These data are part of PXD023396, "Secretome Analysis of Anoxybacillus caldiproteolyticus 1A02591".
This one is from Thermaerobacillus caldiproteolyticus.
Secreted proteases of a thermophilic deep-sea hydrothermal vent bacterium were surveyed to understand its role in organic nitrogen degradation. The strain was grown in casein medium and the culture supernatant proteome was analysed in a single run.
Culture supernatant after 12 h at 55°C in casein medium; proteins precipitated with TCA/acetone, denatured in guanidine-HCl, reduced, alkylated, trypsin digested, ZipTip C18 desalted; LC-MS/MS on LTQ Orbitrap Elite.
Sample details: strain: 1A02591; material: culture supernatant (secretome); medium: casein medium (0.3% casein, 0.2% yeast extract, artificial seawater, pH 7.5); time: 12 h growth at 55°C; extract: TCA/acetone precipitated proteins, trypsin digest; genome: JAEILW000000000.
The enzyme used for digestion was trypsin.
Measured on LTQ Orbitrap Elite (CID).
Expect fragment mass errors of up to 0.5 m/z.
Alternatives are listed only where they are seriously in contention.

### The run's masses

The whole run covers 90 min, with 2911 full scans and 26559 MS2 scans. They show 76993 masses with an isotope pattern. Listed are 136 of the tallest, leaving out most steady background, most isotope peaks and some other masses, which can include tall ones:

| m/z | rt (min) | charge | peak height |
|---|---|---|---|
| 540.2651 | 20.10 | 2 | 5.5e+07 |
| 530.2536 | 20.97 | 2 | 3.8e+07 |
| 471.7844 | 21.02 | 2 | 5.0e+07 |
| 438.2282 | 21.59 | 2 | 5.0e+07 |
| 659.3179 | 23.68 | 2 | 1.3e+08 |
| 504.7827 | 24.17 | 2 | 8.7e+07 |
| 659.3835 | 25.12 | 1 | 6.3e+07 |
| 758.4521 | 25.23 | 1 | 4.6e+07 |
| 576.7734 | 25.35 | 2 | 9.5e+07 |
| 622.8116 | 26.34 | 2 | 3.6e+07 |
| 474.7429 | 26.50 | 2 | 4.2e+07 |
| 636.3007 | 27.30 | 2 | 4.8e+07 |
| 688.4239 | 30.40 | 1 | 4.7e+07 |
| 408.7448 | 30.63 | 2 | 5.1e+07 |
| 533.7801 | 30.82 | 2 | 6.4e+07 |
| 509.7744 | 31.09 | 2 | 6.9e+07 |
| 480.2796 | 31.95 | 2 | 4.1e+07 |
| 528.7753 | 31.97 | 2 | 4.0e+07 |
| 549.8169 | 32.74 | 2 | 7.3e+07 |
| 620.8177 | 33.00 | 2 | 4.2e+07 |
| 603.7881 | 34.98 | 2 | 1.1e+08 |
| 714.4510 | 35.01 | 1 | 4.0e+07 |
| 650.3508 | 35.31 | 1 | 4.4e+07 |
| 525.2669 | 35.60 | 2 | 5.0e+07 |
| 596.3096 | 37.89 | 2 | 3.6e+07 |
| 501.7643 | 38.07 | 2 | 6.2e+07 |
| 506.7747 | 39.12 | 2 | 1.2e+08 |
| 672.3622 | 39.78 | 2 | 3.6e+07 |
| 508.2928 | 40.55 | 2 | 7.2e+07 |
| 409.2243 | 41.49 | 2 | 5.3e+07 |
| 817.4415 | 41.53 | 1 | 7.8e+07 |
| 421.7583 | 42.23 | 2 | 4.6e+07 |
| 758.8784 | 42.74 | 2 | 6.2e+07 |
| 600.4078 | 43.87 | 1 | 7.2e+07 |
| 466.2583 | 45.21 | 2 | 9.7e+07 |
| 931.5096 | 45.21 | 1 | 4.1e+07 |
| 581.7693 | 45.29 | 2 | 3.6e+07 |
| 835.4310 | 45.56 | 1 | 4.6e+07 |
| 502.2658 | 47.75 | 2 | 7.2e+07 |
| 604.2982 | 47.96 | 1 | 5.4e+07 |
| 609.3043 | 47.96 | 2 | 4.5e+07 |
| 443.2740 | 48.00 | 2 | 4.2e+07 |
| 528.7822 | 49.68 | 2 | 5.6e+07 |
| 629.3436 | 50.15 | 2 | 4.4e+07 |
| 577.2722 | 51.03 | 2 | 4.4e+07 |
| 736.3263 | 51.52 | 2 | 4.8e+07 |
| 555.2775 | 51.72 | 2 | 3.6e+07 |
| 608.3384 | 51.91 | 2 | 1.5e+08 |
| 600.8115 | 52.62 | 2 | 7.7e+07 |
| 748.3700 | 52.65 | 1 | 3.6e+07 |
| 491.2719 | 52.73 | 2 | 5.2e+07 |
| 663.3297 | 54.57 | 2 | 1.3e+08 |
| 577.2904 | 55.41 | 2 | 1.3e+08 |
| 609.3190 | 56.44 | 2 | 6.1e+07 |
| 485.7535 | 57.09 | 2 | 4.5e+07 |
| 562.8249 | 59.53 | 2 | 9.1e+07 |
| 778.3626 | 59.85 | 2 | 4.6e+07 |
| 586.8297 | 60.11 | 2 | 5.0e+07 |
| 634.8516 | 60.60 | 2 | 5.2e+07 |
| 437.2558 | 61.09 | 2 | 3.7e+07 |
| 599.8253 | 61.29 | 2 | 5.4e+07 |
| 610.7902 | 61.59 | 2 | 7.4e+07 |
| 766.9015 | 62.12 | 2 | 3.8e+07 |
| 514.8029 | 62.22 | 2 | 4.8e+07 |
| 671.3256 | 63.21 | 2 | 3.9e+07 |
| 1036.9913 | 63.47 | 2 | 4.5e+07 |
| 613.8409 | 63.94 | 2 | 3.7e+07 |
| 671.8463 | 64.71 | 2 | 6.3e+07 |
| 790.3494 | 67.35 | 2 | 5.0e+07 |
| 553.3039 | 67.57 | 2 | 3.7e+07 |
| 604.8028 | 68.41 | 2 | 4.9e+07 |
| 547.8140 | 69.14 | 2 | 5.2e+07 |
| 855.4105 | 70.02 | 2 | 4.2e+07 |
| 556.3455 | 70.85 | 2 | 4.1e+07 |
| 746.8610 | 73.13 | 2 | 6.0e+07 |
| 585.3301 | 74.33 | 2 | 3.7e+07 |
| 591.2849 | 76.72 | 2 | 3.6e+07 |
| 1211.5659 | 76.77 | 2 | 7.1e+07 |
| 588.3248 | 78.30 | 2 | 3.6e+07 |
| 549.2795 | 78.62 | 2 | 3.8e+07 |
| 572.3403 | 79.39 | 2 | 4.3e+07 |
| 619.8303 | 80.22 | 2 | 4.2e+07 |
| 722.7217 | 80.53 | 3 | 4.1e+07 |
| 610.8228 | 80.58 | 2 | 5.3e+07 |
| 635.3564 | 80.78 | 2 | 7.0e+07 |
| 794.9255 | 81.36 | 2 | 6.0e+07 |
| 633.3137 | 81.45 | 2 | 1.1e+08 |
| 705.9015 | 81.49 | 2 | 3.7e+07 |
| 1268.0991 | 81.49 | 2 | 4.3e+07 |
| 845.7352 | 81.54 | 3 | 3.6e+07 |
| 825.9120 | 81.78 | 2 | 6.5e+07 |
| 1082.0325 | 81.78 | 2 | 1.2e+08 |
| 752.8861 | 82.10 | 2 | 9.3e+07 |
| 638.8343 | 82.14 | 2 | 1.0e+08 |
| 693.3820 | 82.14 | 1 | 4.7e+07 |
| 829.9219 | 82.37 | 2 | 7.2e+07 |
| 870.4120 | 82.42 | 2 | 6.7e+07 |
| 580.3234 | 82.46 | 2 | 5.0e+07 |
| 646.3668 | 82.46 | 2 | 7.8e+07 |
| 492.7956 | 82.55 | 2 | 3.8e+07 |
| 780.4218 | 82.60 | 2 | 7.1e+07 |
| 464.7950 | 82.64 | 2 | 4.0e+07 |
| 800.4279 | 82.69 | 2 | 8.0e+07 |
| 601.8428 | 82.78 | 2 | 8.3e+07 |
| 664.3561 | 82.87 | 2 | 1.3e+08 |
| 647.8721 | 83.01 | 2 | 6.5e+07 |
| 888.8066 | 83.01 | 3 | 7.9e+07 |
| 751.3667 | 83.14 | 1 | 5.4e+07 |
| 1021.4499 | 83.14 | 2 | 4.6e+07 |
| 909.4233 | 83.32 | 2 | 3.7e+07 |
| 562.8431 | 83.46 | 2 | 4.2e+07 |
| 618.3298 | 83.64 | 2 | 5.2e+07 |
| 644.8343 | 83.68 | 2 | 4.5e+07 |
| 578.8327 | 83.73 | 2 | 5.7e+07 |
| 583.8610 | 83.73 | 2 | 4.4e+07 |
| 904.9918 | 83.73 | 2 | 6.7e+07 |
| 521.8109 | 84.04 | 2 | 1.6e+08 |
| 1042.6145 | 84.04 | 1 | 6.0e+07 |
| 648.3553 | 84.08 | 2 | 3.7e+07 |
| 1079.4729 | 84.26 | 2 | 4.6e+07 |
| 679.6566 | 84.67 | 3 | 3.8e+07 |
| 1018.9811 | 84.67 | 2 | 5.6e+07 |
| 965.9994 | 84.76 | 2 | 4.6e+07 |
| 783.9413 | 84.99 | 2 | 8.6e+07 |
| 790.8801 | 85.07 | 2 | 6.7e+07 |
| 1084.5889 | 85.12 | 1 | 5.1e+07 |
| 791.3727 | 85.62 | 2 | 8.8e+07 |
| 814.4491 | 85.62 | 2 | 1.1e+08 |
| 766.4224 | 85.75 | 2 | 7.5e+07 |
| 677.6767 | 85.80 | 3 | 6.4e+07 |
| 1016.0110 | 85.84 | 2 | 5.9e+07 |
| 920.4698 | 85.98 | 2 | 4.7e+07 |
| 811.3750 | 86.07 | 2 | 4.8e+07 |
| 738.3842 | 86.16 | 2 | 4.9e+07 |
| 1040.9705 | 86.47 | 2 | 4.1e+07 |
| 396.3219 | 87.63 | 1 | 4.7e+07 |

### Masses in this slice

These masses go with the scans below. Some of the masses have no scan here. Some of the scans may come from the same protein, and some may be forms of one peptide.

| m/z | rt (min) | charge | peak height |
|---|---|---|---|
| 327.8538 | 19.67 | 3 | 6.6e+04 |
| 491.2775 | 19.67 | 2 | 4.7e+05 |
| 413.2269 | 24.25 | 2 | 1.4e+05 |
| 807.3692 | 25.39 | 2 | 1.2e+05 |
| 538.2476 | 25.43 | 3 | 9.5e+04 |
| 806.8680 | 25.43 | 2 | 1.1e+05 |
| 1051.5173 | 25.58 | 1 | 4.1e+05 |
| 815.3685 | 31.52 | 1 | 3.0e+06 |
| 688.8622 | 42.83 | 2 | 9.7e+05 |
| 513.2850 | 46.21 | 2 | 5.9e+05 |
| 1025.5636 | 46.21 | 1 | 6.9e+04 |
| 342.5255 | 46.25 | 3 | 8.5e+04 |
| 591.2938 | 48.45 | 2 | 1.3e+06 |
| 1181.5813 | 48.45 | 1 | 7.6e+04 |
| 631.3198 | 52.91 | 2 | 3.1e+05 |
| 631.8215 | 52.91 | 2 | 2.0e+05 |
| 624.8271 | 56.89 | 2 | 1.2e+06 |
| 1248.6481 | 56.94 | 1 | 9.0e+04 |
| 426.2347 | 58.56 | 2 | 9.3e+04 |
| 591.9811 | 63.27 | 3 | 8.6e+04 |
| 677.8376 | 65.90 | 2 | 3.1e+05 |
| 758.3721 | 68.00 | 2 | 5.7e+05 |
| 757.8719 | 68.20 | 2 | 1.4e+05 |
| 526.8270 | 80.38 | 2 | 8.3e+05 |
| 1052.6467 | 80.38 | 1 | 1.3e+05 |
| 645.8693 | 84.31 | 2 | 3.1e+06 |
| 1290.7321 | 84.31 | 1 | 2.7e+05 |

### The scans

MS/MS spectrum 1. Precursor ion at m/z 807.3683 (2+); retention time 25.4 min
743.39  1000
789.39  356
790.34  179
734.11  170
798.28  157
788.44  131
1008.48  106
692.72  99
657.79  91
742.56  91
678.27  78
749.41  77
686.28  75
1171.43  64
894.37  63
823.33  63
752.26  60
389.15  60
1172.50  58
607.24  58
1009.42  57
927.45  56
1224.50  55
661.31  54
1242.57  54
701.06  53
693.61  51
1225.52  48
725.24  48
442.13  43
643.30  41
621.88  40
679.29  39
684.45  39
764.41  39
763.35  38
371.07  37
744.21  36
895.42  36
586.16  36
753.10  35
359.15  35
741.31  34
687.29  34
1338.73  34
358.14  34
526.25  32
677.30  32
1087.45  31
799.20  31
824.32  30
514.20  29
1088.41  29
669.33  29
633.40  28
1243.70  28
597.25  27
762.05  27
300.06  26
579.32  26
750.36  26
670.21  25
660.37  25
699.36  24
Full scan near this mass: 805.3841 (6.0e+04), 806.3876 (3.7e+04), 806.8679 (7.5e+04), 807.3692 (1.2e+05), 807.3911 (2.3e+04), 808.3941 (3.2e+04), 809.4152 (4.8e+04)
Ions assigned: y3 +NQK (389.15), y4 +H (526.25), y5 +C[+57.0215] (686.28), y6 +H (823.33), y7 +A (894.37), y8 +N (1008.48), y9 +Y (1171.43), y10 +A (1242.57), y10^2 (621.88), y11^2 +A (657.79), y12^2 +A (692.72), y13^2 +I (749.41), b3 +DIA (300.06), b5 +AA (442.13), b9 (927.45), b10 +C[+57.0215] (1087.45), b11 +H (1224.50), b13^2 +NQ (734.11), y5-NH3 (669.33), y5 M+1 (687.29), y6 M+1 (824.32), y7 M+1 (895.42), y8 M+1 (1009.42), y9 M+1 (1172.50), y10 M+1 (1243.70)
Rank 1: DIAAAYNAHC[+57.0215]HNQK selected as M+1
Reliability: confident, 99%
Source protein: Nonribosomal peptide synthetase DhbF (HNR31_002825, A0A7V9Z8P6, Thermaerobacillus caldiproteolyticus)

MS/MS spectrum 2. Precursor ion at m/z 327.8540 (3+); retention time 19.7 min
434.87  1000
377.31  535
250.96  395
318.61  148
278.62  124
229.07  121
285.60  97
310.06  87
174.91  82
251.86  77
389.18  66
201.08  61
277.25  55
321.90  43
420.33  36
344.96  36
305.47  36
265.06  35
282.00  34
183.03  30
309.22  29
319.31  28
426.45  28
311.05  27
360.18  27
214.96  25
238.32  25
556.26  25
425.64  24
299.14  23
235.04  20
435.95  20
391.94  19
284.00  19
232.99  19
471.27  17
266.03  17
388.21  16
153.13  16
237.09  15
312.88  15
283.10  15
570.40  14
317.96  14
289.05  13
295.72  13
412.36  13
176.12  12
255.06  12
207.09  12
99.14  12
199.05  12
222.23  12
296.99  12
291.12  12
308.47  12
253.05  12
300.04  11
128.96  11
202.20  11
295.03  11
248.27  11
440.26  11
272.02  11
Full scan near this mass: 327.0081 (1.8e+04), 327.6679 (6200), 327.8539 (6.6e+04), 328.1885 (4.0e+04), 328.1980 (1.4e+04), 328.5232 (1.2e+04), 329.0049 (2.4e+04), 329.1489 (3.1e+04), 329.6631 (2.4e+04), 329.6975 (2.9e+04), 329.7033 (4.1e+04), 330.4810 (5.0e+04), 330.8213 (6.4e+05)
Ions assigned: y1 +R (174.91), y4^2 +LHK (277.25), y6^2 +AE (377.31), y7^2 +D (434.87), b2 +ID (229.07), a2 (201.08)
Rank 1: IDAELHKR
Reliability: confident, 99%
Source protein: Nonribosomal peptide synthetase DhbF (HNR31_002825, A0A7V9Z8P6, Thermaerobacillus caldiproteolyticus)

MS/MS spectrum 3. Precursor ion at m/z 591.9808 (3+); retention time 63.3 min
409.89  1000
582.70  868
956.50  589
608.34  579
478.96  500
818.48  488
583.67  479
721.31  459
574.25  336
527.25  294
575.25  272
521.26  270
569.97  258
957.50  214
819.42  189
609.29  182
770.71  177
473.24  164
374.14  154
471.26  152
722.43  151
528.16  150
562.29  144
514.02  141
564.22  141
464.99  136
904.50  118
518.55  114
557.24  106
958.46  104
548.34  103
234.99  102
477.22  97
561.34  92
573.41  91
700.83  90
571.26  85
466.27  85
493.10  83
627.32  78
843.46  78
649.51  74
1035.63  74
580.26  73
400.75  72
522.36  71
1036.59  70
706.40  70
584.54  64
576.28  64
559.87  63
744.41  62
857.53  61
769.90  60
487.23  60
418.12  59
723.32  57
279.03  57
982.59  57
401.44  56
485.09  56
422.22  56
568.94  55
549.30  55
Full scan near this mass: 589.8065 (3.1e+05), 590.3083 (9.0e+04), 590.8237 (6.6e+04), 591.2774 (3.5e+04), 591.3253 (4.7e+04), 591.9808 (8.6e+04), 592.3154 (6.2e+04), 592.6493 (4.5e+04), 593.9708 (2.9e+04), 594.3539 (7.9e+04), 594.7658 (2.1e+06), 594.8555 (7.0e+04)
Ions assigned: y3 +AQR (374.14), y4 +F (521.26), y5 +S (608.34), y6 +L (721.31), y7 +P (818.48), y7^2 (409.89), y8^2 +I (466.27), y13^2 (770.71), y13^3 (514.02), b2 +AY (234.99), b4 +VH (471.26), b7 +KED (843.46), b7^2 (422.22), b8 +I (956.50), b8^2 (478.96), b9^2 +P (527.25), b11^2 +LS (627.32), b12^2 +F (700.83), y7-H2O^2 (400.75), b9-H2O (1035.63), y4 M+1 (522.36), y5 M+1 (609.29), y6 M+1 (722.43), y7 M+1 (819.42), b8 M+1 (957.50)
Rank 1: AYVHKEDIPLSFAQR
Reliability: confident, 99%
Source protein: Nonribosomal peptide synthetase DhbF (HNR31_002825, A0A7V9Z8P6, Thermaerobacillus caldiproteolyticus)

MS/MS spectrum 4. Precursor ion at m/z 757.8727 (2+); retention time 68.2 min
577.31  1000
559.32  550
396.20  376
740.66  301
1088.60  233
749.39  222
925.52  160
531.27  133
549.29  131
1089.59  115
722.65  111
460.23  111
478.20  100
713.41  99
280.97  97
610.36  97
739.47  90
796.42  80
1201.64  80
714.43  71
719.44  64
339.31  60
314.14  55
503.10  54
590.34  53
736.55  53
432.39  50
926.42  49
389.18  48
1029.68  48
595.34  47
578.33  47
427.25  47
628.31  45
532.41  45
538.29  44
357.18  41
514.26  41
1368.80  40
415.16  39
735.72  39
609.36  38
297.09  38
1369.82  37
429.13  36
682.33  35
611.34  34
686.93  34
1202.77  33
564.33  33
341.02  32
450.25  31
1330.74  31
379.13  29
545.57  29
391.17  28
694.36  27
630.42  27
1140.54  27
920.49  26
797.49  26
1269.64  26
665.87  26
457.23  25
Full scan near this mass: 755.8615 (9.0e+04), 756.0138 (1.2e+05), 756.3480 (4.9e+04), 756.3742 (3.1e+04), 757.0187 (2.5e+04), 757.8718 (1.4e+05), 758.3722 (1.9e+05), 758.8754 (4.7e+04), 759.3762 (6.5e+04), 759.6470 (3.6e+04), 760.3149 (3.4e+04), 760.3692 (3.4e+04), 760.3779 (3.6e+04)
Ions assigned: y4 (538.29), y5 +G (595.34), y6 +S (682.33), y7 +N (796.42), y8 +E (925.52), y9 +Y (1088.60), y10 +I (1201.64), y11 +E (1330.74), y11^2 (665.87), y12^2 +L (722.65), b3 +ALE (314.14), b4 +I (427.25), b5 +Y (590.34), b6 +E (719.44), b8 +NS (920.49), b10 +GY (1140.54), b11 +E (1269.64), b12 +V (1368.80), y3-H2O (357.18), y5-H2O (577.31), y12-H2O^2 (713.41), y7 M+1 (797.49), y8 M+1 (926.42), y9 M+1 (1089.59), y10 M+1 (1202.77), b12 M+1 (1369.82)
Rank 1: ALEIYENSGYEVK
Reliability: confident, 99%
Source protein: Bifunctional NAD(P)H-hydrate repair enzyme (nnrD, A0A7V9Z7T5, Thermaerobacillus caldiproteolyticus)

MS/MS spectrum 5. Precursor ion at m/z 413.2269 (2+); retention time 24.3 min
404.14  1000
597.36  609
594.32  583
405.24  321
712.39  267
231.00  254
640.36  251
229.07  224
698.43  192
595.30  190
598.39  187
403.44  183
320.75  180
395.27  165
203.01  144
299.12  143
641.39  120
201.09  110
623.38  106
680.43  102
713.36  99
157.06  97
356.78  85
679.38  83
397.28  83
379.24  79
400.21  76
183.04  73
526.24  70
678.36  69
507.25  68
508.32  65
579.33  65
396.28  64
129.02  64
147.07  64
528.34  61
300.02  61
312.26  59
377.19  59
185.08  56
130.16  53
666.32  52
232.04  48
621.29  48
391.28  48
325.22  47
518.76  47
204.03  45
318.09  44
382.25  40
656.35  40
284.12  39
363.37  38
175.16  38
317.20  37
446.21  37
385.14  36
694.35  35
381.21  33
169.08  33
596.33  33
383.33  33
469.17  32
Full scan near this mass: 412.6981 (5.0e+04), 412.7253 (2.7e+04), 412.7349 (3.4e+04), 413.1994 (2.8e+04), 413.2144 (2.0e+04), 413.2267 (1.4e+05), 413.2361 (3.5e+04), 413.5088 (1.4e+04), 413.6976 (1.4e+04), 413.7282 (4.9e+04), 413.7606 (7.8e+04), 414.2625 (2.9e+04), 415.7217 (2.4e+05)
Relative to scan 2, this peptide measures about 156.10 Da lighter. The peaks in common include that scan's b2. Moved by the same mass, divided by the ion's charge: that scan's y6^2 to 299.12 (y5^2 here), y7^2 to 356.78 (y6^2 here).
Ions assigned: y1 +K (147.07), y2 +H (284.12), y3 +L (397.28), y4 +E (526.24), y5 +A (597.36), y5^2 (299.12), y6 +D (712.39), y6^2 (356.78), b2 +ID (229.07), b6 (679.38), y3-H2O (379.24), y5-H2O (579.33), y6-H2O (694.35), a2 (201.09), precursor-H2O^2 (404.14), y5 M+1 (598.39), y6 M+1 (713.36)
Rank 1: IDAELHK
Reliability: confident, 99%
Source protein: Nonribosomal peptide synthetase DhbF (HNR31_002825, A0A7V9Z8P6, Thermaerobacillus caldiproteolyticus)

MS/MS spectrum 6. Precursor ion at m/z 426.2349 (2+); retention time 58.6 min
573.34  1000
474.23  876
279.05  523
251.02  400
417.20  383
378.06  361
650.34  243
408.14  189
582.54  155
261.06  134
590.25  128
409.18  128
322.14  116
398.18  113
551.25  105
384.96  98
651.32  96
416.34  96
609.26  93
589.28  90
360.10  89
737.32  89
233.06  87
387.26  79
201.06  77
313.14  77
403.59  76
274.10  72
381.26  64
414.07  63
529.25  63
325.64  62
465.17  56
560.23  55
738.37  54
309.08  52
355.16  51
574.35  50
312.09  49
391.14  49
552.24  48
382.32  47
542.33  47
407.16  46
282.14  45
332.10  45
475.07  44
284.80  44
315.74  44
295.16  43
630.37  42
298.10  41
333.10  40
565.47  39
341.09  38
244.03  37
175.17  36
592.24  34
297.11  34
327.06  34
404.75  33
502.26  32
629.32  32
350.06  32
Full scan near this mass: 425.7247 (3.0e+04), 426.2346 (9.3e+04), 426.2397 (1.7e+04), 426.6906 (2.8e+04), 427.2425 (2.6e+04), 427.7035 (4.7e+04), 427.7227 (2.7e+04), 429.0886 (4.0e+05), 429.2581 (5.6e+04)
Ions assigned: y1 +R (175.17), y2 +V (274.10), y3 +I (387.26), y4 +S (474.23), y5 +V (573.34), b2 +DY (279.05), b3 +V (378.06), b4 +S (465.17), b2-H2O (261.06), b3-H2O (360.10), b5-H2O (560.23), a2 (251.02), a3 (350.06), precursor-H2O^2 (417.20), y4 M+1 (475.07), y5 M+1 (574.35)
Rank 1: DYVSIVR
Reliability: confident, 98%
Source protein: Bifunctional NAD(P)H-hydrate repair enzyme (nnrD, A0A7V9Z7T5, Thermaerobacillus caldiproteolyticus)

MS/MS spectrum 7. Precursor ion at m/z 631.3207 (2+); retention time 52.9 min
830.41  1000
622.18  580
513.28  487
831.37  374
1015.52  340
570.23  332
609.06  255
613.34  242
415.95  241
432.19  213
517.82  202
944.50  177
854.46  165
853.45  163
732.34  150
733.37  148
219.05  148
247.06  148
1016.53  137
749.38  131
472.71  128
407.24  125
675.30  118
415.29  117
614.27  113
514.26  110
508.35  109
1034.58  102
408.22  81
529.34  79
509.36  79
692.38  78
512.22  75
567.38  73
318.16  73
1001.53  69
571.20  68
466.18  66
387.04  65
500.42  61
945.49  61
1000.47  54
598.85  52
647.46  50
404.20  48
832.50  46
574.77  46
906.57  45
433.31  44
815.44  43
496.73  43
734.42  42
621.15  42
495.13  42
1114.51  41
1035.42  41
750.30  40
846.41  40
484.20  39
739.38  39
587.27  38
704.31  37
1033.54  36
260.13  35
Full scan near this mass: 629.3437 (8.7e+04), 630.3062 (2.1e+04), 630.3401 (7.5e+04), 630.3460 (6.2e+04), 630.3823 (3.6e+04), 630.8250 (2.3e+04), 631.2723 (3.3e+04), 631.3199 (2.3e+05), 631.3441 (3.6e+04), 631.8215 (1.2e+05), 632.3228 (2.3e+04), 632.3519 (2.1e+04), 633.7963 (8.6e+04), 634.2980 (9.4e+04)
Ions assigned: y5 (513.28), y6 +G (570.23), y7 +Y (733.37), y8 +P (830.41), y8^2 (415.95), y9 +N (944.50), y9^2 (472.71), y10 +A (1015.52), y10^2 (508.35), y11 +V (1114.51), b2 +FV (247.06), b3 +A (318.16), b4 +N (432.19), b5 +P (529.34), b6 +Y (692.38), b7 +G (749.38), b8 +P (846.41), b10 +PG (1000.47), b4-NH3 (415.29), b5-NH3 (512.22), b6-NH3 (675.30), b7-NH3 (732.34), a2 (219.05), a4 (404.20), precursor-H2O^2 (622.18), b4 M+1 (433.31), y5 M+1 (514.26), y6 M+1 (571.20), y7 M+1 (734.42), b7 M+1 (750.30), y8 M+1 (831.37), y9 M+1 (945.49), y10 M+1 (1016.53)
Rank 1: FVANPYGPPGSR
Reliability: confident, 99%
Source protein: Nonribosomal peptide synthetase DhbF (HNR31_002825, A0A7V9Z8P6, Thermaerobacillus caldiproteolyticus)

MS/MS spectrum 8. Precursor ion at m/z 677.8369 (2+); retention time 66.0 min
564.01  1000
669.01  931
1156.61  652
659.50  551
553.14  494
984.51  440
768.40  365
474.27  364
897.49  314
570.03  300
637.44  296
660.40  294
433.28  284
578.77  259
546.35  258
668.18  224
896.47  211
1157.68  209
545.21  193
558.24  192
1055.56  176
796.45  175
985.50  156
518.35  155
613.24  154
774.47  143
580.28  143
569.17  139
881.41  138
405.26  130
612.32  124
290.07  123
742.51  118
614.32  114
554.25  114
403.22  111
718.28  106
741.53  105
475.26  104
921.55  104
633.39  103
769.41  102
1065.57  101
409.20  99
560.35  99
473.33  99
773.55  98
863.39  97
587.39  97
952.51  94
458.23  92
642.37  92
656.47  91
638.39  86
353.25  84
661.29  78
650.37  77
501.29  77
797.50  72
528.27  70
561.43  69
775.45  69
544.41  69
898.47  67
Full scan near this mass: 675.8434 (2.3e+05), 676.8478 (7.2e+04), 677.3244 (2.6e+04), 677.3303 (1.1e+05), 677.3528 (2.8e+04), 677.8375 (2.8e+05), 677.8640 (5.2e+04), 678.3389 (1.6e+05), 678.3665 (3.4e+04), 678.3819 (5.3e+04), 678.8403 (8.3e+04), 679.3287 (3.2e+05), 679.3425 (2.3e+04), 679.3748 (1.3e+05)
Ions assigned: y2 +DR (290.07), y3 +I (403.22), y4 +A (474.27), y5 +Y (637.44), y6 +M (768.40), y7 +E (897.49), y8 +S (984.51), y9 +A (1055.56), y9^2 (528.27), y10 +T (1156.61), b5 (458.23), b6 +E (587.39), b7 +M (718.28), b8 +Y (881.41), b9 +A (952.51), b10 +I (1065.57), b4-H2O (353.25), b8-H2O (863.39), precursor-H2O^2 (669.01), y4 M+1 (475.26), y5 M+1 (638.39), y6 M+1 (769.41), y7 M+1 (898.47), y8 M+1 (985.50), y10 M+1 (1157.68)
Rank 1: VVTASEMYAIDR
Reliability: confident, 99%
Source protein: Bifunctional NAD(P)H-hydrate repair enzyme (nnrD, A0A7V9Z7T5, Thermaerobacillus caldiproteolyticus)

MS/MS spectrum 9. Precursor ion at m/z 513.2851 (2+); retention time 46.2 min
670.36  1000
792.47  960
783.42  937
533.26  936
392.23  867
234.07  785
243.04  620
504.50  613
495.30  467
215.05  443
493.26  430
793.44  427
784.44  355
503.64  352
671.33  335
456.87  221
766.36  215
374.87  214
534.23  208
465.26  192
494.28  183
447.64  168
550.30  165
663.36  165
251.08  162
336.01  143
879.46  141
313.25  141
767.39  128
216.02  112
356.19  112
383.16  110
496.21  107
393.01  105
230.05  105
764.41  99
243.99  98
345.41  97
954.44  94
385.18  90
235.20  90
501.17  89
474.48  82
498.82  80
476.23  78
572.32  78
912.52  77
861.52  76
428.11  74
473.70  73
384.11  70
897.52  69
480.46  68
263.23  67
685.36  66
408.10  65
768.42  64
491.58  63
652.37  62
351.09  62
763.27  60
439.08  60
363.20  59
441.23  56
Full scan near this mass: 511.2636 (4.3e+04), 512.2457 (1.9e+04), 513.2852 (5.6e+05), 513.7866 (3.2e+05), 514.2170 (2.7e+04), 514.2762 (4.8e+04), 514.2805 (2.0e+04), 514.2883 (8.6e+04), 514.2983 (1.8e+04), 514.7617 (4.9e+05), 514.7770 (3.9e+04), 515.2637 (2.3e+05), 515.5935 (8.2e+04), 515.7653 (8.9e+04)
Ions assigned: y2 +SK (234.07), y3 +E (363.20), y4 +L (476.23), y5 +G (533.26), y6 +H (670.36), y7 +L (783.42), y7^2 (392.23), y8 +E (912.52), y8^2 (456.87), b2 +LE (243.04), b3 +L (356.19), b4 +H (493.26), b5 +G (550.30), b6 +L (663.36), b7 +E (792.47), b8 +S (879.46), y6-H2O (652.37), y7-NH3 (766.36), b8-H2O (861.52), a2 (215.05), a4 (465.26), a7 (764.41), precursor-H2O^2 (504.50), b4 M+1 (494.28), y5 M+1 (534.23), y6 M+1 (671.33), y7-NH3 M+1 (767.39), y7 M+1 (784.44), b7 M+1 (793.44)
Rank 1: LELHGLESK
Reliability: confident, 99%
Source protein: Nonribosomal peptide synthetase DhbF (HNR31_002825, A0A7V9Z8P6, Thermaerobacillus caldiproteolyticus)

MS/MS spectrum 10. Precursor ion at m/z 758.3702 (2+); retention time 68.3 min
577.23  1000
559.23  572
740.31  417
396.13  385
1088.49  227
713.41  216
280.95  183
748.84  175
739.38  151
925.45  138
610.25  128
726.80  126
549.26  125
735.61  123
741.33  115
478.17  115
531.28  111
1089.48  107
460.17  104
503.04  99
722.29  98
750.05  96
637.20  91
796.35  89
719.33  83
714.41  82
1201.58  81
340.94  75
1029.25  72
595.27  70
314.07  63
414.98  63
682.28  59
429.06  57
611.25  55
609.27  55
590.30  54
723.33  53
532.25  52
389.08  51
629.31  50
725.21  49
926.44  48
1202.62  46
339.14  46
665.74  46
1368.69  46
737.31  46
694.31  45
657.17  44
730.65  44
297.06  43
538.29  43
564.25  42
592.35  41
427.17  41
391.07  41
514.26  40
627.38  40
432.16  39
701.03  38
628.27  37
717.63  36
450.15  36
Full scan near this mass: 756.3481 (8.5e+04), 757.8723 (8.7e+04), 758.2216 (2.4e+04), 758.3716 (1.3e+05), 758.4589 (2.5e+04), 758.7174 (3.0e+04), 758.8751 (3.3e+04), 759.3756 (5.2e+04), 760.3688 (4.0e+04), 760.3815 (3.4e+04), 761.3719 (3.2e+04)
Ions assigned: y4 (538.29), y5 +G (595.27), y6 +S (682.28), y7 +N (796.35), y8 +E (925.45), y9 +Y (1088.49), y10 +I (1201.58), y12^2 +LE (722.29), b3 +ALE (314.07), b4 +I (427.17), b5 +Y (590.30), b6 +E (719.33), b12 (1368.69), y5-H2O (577.23), y12-H2O^2 (713.41), precursor-H2O^2 (748.84), y8 M+1 (926.44), y9 M+1 (1089.48), y10 M+1 (1202.62)
Rank 1: ALEIYENSGYEVK selected as M+1
Reliability: fairly confident, 90%
Source protein: Bifunctional NAD(P)H-hydrate repair enzyme (nnrD, A0A7V9Z7T5, Thermaerobacillus caldiproteolyticus)

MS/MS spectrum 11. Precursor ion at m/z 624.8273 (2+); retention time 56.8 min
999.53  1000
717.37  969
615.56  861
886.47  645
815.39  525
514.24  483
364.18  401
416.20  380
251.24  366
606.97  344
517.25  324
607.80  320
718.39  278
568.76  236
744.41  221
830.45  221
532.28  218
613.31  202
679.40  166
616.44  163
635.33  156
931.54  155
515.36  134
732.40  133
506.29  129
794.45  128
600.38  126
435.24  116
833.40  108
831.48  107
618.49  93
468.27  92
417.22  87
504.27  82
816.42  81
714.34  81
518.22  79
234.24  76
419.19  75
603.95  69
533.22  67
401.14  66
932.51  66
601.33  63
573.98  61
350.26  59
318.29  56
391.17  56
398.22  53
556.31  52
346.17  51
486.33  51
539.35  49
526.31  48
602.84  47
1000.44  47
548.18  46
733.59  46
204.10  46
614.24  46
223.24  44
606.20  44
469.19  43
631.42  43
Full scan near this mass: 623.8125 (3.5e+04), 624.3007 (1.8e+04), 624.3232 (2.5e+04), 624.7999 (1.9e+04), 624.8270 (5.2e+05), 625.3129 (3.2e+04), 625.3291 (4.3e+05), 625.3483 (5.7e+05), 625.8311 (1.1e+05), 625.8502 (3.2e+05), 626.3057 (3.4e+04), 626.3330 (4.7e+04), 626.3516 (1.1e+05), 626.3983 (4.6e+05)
Ions assigned: y2 +GK (204.10), y4 +PN[+0.9840] (416.20), y5 +T (517.25), y7 +VT (717.37), y8 +I (830.45), y9 +T (931.54), b4 (419.19), b5 +I (532.28), b6 +V (631.42), b7 +T (732.40), b8 +T (833.40), y4-H2O (398.22), y6-H2O (600.38), b4-H2O (401.14), b5-H2O (514.24), b6-H2O (613.31), b7-H2O (714.34), b8-H2O (815.39), a4 (391.17), a5 (504.27), precursor-H2O^2 (615.56), y4 M+1 (417.22), b5-H2O M+1 (515.36), y5 M+1 (518.22), b5 M+1 (533.22), b6-H2O M+1 (614.24), y7 M+1 (718.39), b7 M+1 (733.59), b8-H2O M+1 (816.42), y8 M+1 (831.48), y9 M+1 (932.51)
Rank 1: GPYTIVTTPN[+0.9840]GK
Reliability: fairly confident, 95%
Source protein: Bifunctional NAD(P)H-hydrate repair enzyme (nnrD, A0A7V9Z7T5, Thermaerobacillus caldiproteolyticus)

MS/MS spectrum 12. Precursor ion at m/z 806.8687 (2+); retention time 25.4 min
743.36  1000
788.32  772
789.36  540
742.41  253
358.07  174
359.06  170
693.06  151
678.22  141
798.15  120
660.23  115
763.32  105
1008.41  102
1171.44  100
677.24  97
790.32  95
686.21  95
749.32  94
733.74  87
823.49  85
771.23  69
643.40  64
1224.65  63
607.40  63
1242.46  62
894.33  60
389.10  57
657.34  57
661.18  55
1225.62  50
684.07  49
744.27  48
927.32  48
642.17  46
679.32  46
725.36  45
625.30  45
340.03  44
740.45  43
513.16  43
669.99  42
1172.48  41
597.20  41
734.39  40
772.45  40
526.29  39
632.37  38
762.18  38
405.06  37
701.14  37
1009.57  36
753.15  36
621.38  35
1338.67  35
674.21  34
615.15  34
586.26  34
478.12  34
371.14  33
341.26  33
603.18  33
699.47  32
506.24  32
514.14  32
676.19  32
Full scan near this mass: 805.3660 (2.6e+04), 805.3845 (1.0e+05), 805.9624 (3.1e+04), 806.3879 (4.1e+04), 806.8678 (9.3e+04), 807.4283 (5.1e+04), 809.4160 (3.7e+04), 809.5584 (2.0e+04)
Ions assigned: y3 +NQK (389.10), y4 +H (526.29), y5 +C[+57.0215] (686.21), y6 +H (823.49), y7 +A (894.33), y8 +N (1008.41), y9 +Y (1171.44), y9^2 (586.26), y10 +A (1242.46), y11^2 +A (657.34), y12^2 +A (693.06), y13^2 +I (749.32), b9 (927.32), b13^2 (733.74), precursor-H2O^2 (798.15), y8 M+1 (1009.57), y9 M+1 (1172.48)
Rank 1: DIAAAYNAHC[+57.0215]HNQK
Reliability: confident, 99%
Source protein: Nonribosomal peptide synthetase DhbF (HNR31_002825, A0A7V9Z8P6, Thermaerobacillus caldiproteolyticus)

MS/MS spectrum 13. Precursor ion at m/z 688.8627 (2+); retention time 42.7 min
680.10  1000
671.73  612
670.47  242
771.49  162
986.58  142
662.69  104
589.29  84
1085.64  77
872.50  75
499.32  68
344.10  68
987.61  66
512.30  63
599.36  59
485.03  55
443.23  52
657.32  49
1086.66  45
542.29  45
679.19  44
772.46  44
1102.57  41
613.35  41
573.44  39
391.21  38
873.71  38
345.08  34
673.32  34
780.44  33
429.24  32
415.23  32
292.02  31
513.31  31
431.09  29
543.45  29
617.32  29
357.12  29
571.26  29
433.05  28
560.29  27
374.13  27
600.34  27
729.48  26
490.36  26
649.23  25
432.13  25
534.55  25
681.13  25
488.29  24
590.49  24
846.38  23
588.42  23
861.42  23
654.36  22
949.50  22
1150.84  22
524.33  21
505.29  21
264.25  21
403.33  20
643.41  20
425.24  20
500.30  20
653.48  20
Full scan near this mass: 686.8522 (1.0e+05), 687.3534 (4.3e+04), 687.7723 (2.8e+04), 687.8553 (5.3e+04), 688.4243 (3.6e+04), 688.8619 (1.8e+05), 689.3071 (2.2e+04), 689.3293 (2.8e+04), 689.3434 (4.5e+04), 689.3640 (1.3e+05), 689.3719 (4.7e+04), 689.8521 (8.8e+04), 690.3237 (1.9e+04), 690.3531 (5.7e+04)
Ions assigned: y5 (499.32), y6 +N (613.35), y7 +G (670.47), y8 +T (771.49), y9 +T (872.50), y10 +N (986.58), y11 +V (1085.64), b3 +QYV (391.21), b4 +N (505.29), y7-NH3 (653.48), b3-NH3 (374.13), b4-NH3 (488.29), b5-NH3 (589.29), b8-NH3 (861.42), a2 (264.25), precursor-H2O^2 (680.10), y5 M+1 (500.30), b5-NH3 M+1 (590.49), y8 M+1 (772.46), y10 M+1 (987.61), y11 M+1 (1086.66)
Rank 1: QYVNTTGNPALAK
Reliability: confident, 99%
Source protein: Bifunctional NAD(P)H-hydrate repair enzyme (nnrD, A0A7V9Z7T5, Thermaerobacillus caldiproteolyticus)

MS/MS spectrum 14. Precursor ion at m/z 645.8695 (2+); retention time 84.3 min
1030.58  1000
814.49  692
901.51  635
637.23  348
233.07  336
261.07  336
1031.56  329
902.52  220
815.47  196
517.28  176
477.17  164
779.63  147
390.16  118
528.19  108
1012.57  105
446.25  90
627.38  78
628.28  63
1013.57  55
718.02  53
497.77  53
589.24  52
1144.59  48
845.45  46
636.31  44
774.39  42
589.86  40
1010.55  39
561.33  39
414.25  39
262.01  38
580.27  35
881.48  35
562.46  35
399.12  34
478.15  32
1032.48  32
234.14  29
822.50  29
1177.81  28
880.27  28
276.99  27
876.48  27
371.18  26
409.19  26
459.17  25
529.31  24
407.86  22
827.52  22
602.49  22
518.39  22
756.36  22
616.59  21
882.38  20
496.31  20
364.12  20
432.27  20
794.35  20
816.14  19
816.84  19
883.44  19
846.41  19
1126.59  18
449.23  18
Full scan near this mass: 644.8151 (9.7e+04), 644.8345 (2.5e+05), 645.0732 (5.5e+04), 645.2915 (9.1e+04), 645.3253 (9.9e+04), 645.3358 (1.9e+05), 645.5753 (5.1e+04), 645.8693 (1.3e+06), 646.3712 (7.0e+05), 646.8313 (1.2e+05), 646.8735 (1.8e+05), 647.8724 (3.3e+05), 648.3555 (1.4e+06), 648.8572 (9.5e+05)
Ions assigned: y4 (446.25), y5 +A (517.28), y8 +PTV (814.49), y8^2 (407.86), y9 +S (901.51), y10 +E (1030.58), b2 +LF (261.07), b3 +E (390.16), b4 +S (477.17), b7 +PTV (774.39), b8 +A (845.45), b11 +SLV (1144.59), y10-H2O (1012.57), b4-H2O (459.17), b7-H2O (756.36), b8-H2O (827.52), b11-H2O (1126.59), a2 (233.07), a4 (449.23), precursor-H2O^2 (637.23), b4 M+1 (478.15), y5 M+1 (518.39), y8 M+1 (815.47), b8 M+1 (846.41), y9 M+1 (902.52), y10 M+1 (1031.56)
Rank 1: LFESPTVASLVK
Reliability: confident, 99%
Source protein: Nonribosomal peptide synthetase DhbF (HNR31_002825, A0A7V9Z8P6, Thermaerobacillus caldiproteolyticus)

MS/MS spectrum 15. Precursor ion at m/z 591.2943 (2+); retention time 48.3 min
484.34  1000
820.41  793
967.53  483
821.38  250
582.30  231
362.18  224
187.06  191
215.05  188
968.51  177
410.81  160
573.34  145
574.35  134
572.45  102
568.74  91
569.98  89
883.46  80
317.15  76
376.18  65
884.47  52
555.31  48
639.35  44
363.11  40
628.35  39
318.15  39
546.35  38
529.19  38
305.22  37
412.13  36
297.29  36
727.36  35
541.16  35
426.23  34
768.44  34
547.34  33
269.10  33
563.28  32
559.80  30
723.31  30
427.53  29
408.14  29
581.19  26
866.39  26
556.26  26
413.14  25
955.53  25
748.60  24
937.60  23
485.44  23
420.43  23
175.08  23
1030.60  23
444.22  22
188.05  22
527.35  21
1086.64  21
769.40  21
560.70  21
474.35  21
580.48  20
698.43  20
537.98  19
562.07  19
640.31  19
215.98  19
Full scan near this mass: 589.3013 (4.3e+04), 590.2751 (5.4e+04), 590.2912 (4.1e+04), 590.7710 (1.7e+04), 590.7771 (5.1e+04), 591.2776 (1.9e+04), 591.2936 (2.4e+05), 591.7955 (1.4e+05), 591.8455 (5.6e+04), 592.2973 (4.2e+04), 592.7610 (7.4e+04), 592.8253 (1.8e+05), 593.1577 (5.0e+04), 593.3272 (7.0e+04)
Ions assigned: y1 +R (175.08), y7 (723.31), y8 +P (820.41), y8^2 (410.81), y9 +F (967.53), y9^2 (484.34), b2 +TI (215.05), b3 +F (362.18), a2 (187.06), precursor-H2O^2 (582.30), y8 M+1 (821.38), y9 M+1 (968.51)
Rank 1: TIFPESSGTSR
Reliability: fairly confident, 95%
Source protein: Nonribosomal peptide synthetase DhbF (HNR31_002825, A0A7V9Z8P6, Thermaerobacillus caldiproteolyticus)

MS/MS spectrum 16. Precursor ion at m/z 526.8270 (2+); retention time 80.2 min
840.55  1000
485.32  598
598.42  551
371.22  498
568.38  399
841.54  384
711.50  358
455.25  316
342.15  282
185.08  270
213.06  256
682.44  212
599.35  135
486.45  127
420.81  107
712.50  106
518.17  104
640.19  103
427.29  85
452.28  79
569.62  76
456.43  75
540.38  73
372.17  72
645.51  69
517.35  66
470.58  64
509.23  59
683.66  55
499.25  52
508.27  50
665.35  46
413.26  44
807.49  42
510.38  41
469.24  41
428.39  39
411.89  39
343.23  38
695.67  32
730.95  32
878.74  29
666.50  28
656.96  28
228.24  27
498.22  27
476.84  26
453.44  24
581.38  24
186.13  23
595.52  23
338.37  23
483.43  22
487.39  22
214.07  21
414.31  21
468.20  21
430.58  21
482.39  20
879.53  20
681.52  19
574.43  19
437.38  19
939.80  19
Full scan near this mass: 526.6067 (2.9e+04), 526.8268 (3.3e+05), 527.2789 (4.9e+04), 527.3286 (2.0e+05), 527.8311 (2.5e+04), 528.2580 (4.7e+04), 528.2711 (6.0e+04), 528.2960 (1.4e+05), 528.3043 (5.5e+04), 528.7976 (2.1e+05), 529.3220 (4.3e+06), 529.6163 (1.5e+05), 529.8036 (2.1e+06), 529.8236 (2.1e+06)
Ions assigned: y3 +PVR (371.22), y4 +N (485.32), y5 +L (598.42), y6 +I (711.50), y7 +E (840.55), y7^2 (420.81), b2 +LV (213.06), b3 +E (342.15), b4 +I (455.25), b5 +L (568.38), b6 +N (682.44), y5-NH3 (581.38), b4-H2O (437.38), b6-NH3 (665.35), a2 (185.08), a4 (427.29), a5 (540.38), precursor-H2O^2 (518.17), y3 M+1 (372.17), b4 M+1 (456.43), y4 M+1 (486.45), y5 M+1 (599.35), y6 M+1 (712.50), y7 M+1 (841.54)
Rank 1: LVEILNPVR
Reliability: confident, 99%
Source protein: Nonribosomal peptide synthetase DhbF (HNR31_002825, A0A7V9Z8P6, Thermaerobacillus caldiproteolyticus)

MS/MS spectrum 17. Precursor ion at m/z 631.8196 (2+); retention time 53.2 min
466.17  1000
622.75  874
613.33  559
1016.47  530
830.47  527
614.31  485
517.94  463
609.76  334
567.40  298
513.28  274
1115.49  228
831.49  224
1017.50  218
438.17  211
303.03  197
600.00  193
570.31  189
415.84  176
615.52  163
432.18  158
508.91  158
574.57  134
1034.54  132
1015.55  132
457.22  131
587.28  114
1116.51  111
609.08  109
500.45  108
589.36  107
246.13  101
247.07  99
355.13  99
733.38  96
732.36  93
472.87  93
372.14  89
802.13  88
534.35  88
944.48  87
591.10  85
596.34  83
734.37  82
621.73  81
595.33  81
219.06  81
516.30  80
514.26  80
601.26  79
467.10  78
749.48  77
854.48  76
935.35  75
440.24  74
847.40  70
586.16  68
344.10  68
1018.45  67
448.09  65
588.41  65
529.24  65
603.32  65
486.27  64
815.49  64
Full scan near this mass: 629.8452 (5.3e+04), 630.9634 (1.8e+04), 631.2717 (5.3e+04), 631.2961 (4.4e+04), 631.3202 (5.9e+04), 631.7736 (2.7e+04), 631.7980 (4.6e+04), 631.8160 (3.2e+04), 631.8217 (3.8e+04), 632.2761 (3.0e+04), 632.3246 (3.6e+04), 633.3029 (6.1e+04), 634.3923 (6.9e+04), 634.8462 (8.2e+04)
Ions assigned: y5 (513.28), y6 +G (570.31), y7 +Y (733.38), y8 +P (830.47), y8^2 (415.84), y9 +N (944.48), y9^2 (472.87), y10 +A (1015.55), b4 (432.18), b5 +P (529.24), b7 +YG (749.48), b7-NH3 (732.36), a2 (219.06), precursor-H2O^2 (622.75), y5 M+1 (514.26), y8 M+1 (831.49)
Rank 1: FVANPYGPPGSR selected as M+1
Reliability: confident, 99%
Source protein: Nonribosomal peptide synthetase DhbF (HNR31_002825, A0A7V9Z8P6, Thermaerobacillus caldiproteolyticus)

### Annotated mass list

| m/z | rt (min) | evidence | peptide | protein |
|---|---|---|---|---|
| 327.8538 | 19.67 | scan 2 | IDAELHKR | Nonribosomal peptide synthetase DhbF (A0A7V9Z8P6) |
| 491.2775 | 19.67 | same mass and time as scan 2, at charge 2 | IDAELHKR | Nonribosomal peptide synthetase DhbF (A0A7V9Z8P6) |
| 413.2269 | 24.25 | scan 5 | IDAELHK | Nonribosomal peptide synthetase DhbF (A0A7V9Z8P6) |
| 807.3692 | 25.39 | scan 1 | DIAAAYNAHC[+57.0215]HNQK selected as M+1 | Nonribosomal peptide synthetase DhbF (A0A7V9Z8P6) |
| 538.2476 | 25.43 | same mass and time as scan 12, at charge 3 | DIAAAYNAHC[+57.0215]HNQK | Nonribosomal peptide synthetase DhbF (A0A7V9Z8P6) |
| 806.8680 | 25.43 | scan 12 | DIAAAYNAHC[+57.0215]HNQK | Nonribosomal peptide synthetase DhbF (A0A7V9Z8P6) |
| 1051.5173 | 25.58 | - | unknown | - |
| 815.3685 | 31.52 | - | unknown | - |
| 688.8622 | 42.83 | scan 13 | QYVNTTGNPALAK | nnrD |
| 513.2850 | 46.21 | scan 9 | LELHGLESK | Nonribosomal peptide synthetase DhbF (A0A7V9Z8P6) |
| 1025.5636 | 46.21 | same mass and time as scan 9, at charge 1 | LELHGLESK | Nonribosomal peptide synthetase DhbF (A0A7V9Z8P6) |
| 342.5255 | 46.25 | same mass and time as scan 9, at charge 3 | LELHGLESK | Nonribosomal peptide synthetase DhbF (A0A7V9Z8P6) |
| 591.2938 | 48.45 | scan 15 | TIFPESSGTSR | Nonribosomal peptide synthetase DhbF (A0A7V9Z8P6) |
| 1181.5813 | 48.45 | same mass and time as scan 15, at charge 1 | TIFPESSGTSR | Nonribosomal peptide synthetase DhbF (A0A7V9Z8P6) |
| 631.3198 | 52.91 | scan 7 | FVANPYGPPGSR | Nonribosomal peptide synthetase DhbF (A0A7V9Z8P6) |
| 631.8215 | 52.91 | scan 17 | FVANPYGPPGSR selected as M+1 | Nonribosomal peptide synthetase DhbF (A0A7V9Z8P6) |
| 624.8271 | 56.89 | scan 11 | GPYTIVTTPN[+0.9840]GK | nnrD |
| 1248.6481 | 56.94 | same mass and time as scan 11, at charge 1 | GPYTIVTTPN[+0.9840]GK | nnrD |
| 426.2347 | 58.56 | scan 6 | DYVSIVR | nnrD |
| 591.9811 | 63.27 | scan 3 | AYVHKEDIPLSFAQR | Nonribosomal peptide synthetase DhbF (A0A7V9Z8P6) |
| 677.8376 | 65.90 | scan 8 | VVTASEMYAIDR | nnrD |
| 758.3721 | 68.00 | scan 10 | ALEIYENSGYEVK selected as M+1 | nnrD |
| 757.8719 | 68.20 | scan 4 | ALEIYENSGYEVK | nnrD |
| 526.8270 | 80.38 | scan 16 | LVEILNPVR | Nonribosomal peptide synthetase DhbF (A0A7V9Z8P6) |
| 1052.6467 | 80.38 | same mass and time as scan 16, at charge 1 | LVEILNPVR | Nonribosomal peptide synthetase DhbF (A0A7V9Z8P6) |
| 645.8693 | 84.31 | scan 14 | LFESPTVASLVK | Nonribosomal peptide synthetase DhbF (A0A7V9Z8P6) |
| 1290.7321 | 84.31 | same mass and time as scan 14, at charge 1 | LFESPTVASLVK | Nonribosomal peptide synthetase DhbF (A0A7V9Z8P6) |

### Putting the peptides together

- Scans 1, 2, 3, 5, 7, 9, 12, 14, 15, 16 and 17: 9 peptides of Nonribosomal peptide synthetase DhbF (HNR31_002825, A0A7V9Z8P6, Thermaerobacillus caldiproteolyticus). These scans cover residues 822-833, 1024-1035, 1049-1063, 1111-1121, 1198-1211, 1283-1290, 1385-1393 and 1415-1423 of its 2395 residues.
- Scans 4, 6, 8, 10, 11 and 13: 5 peptides of Bifunctional NAD(P)H-hydrate repair enzyme (nnrD, A0A7V9Z7T5, Thermaerobacillus caldiproteolyticus). These scans cover residues 3-14, 94-106, 361-367 and 416-440 of its 511 residues.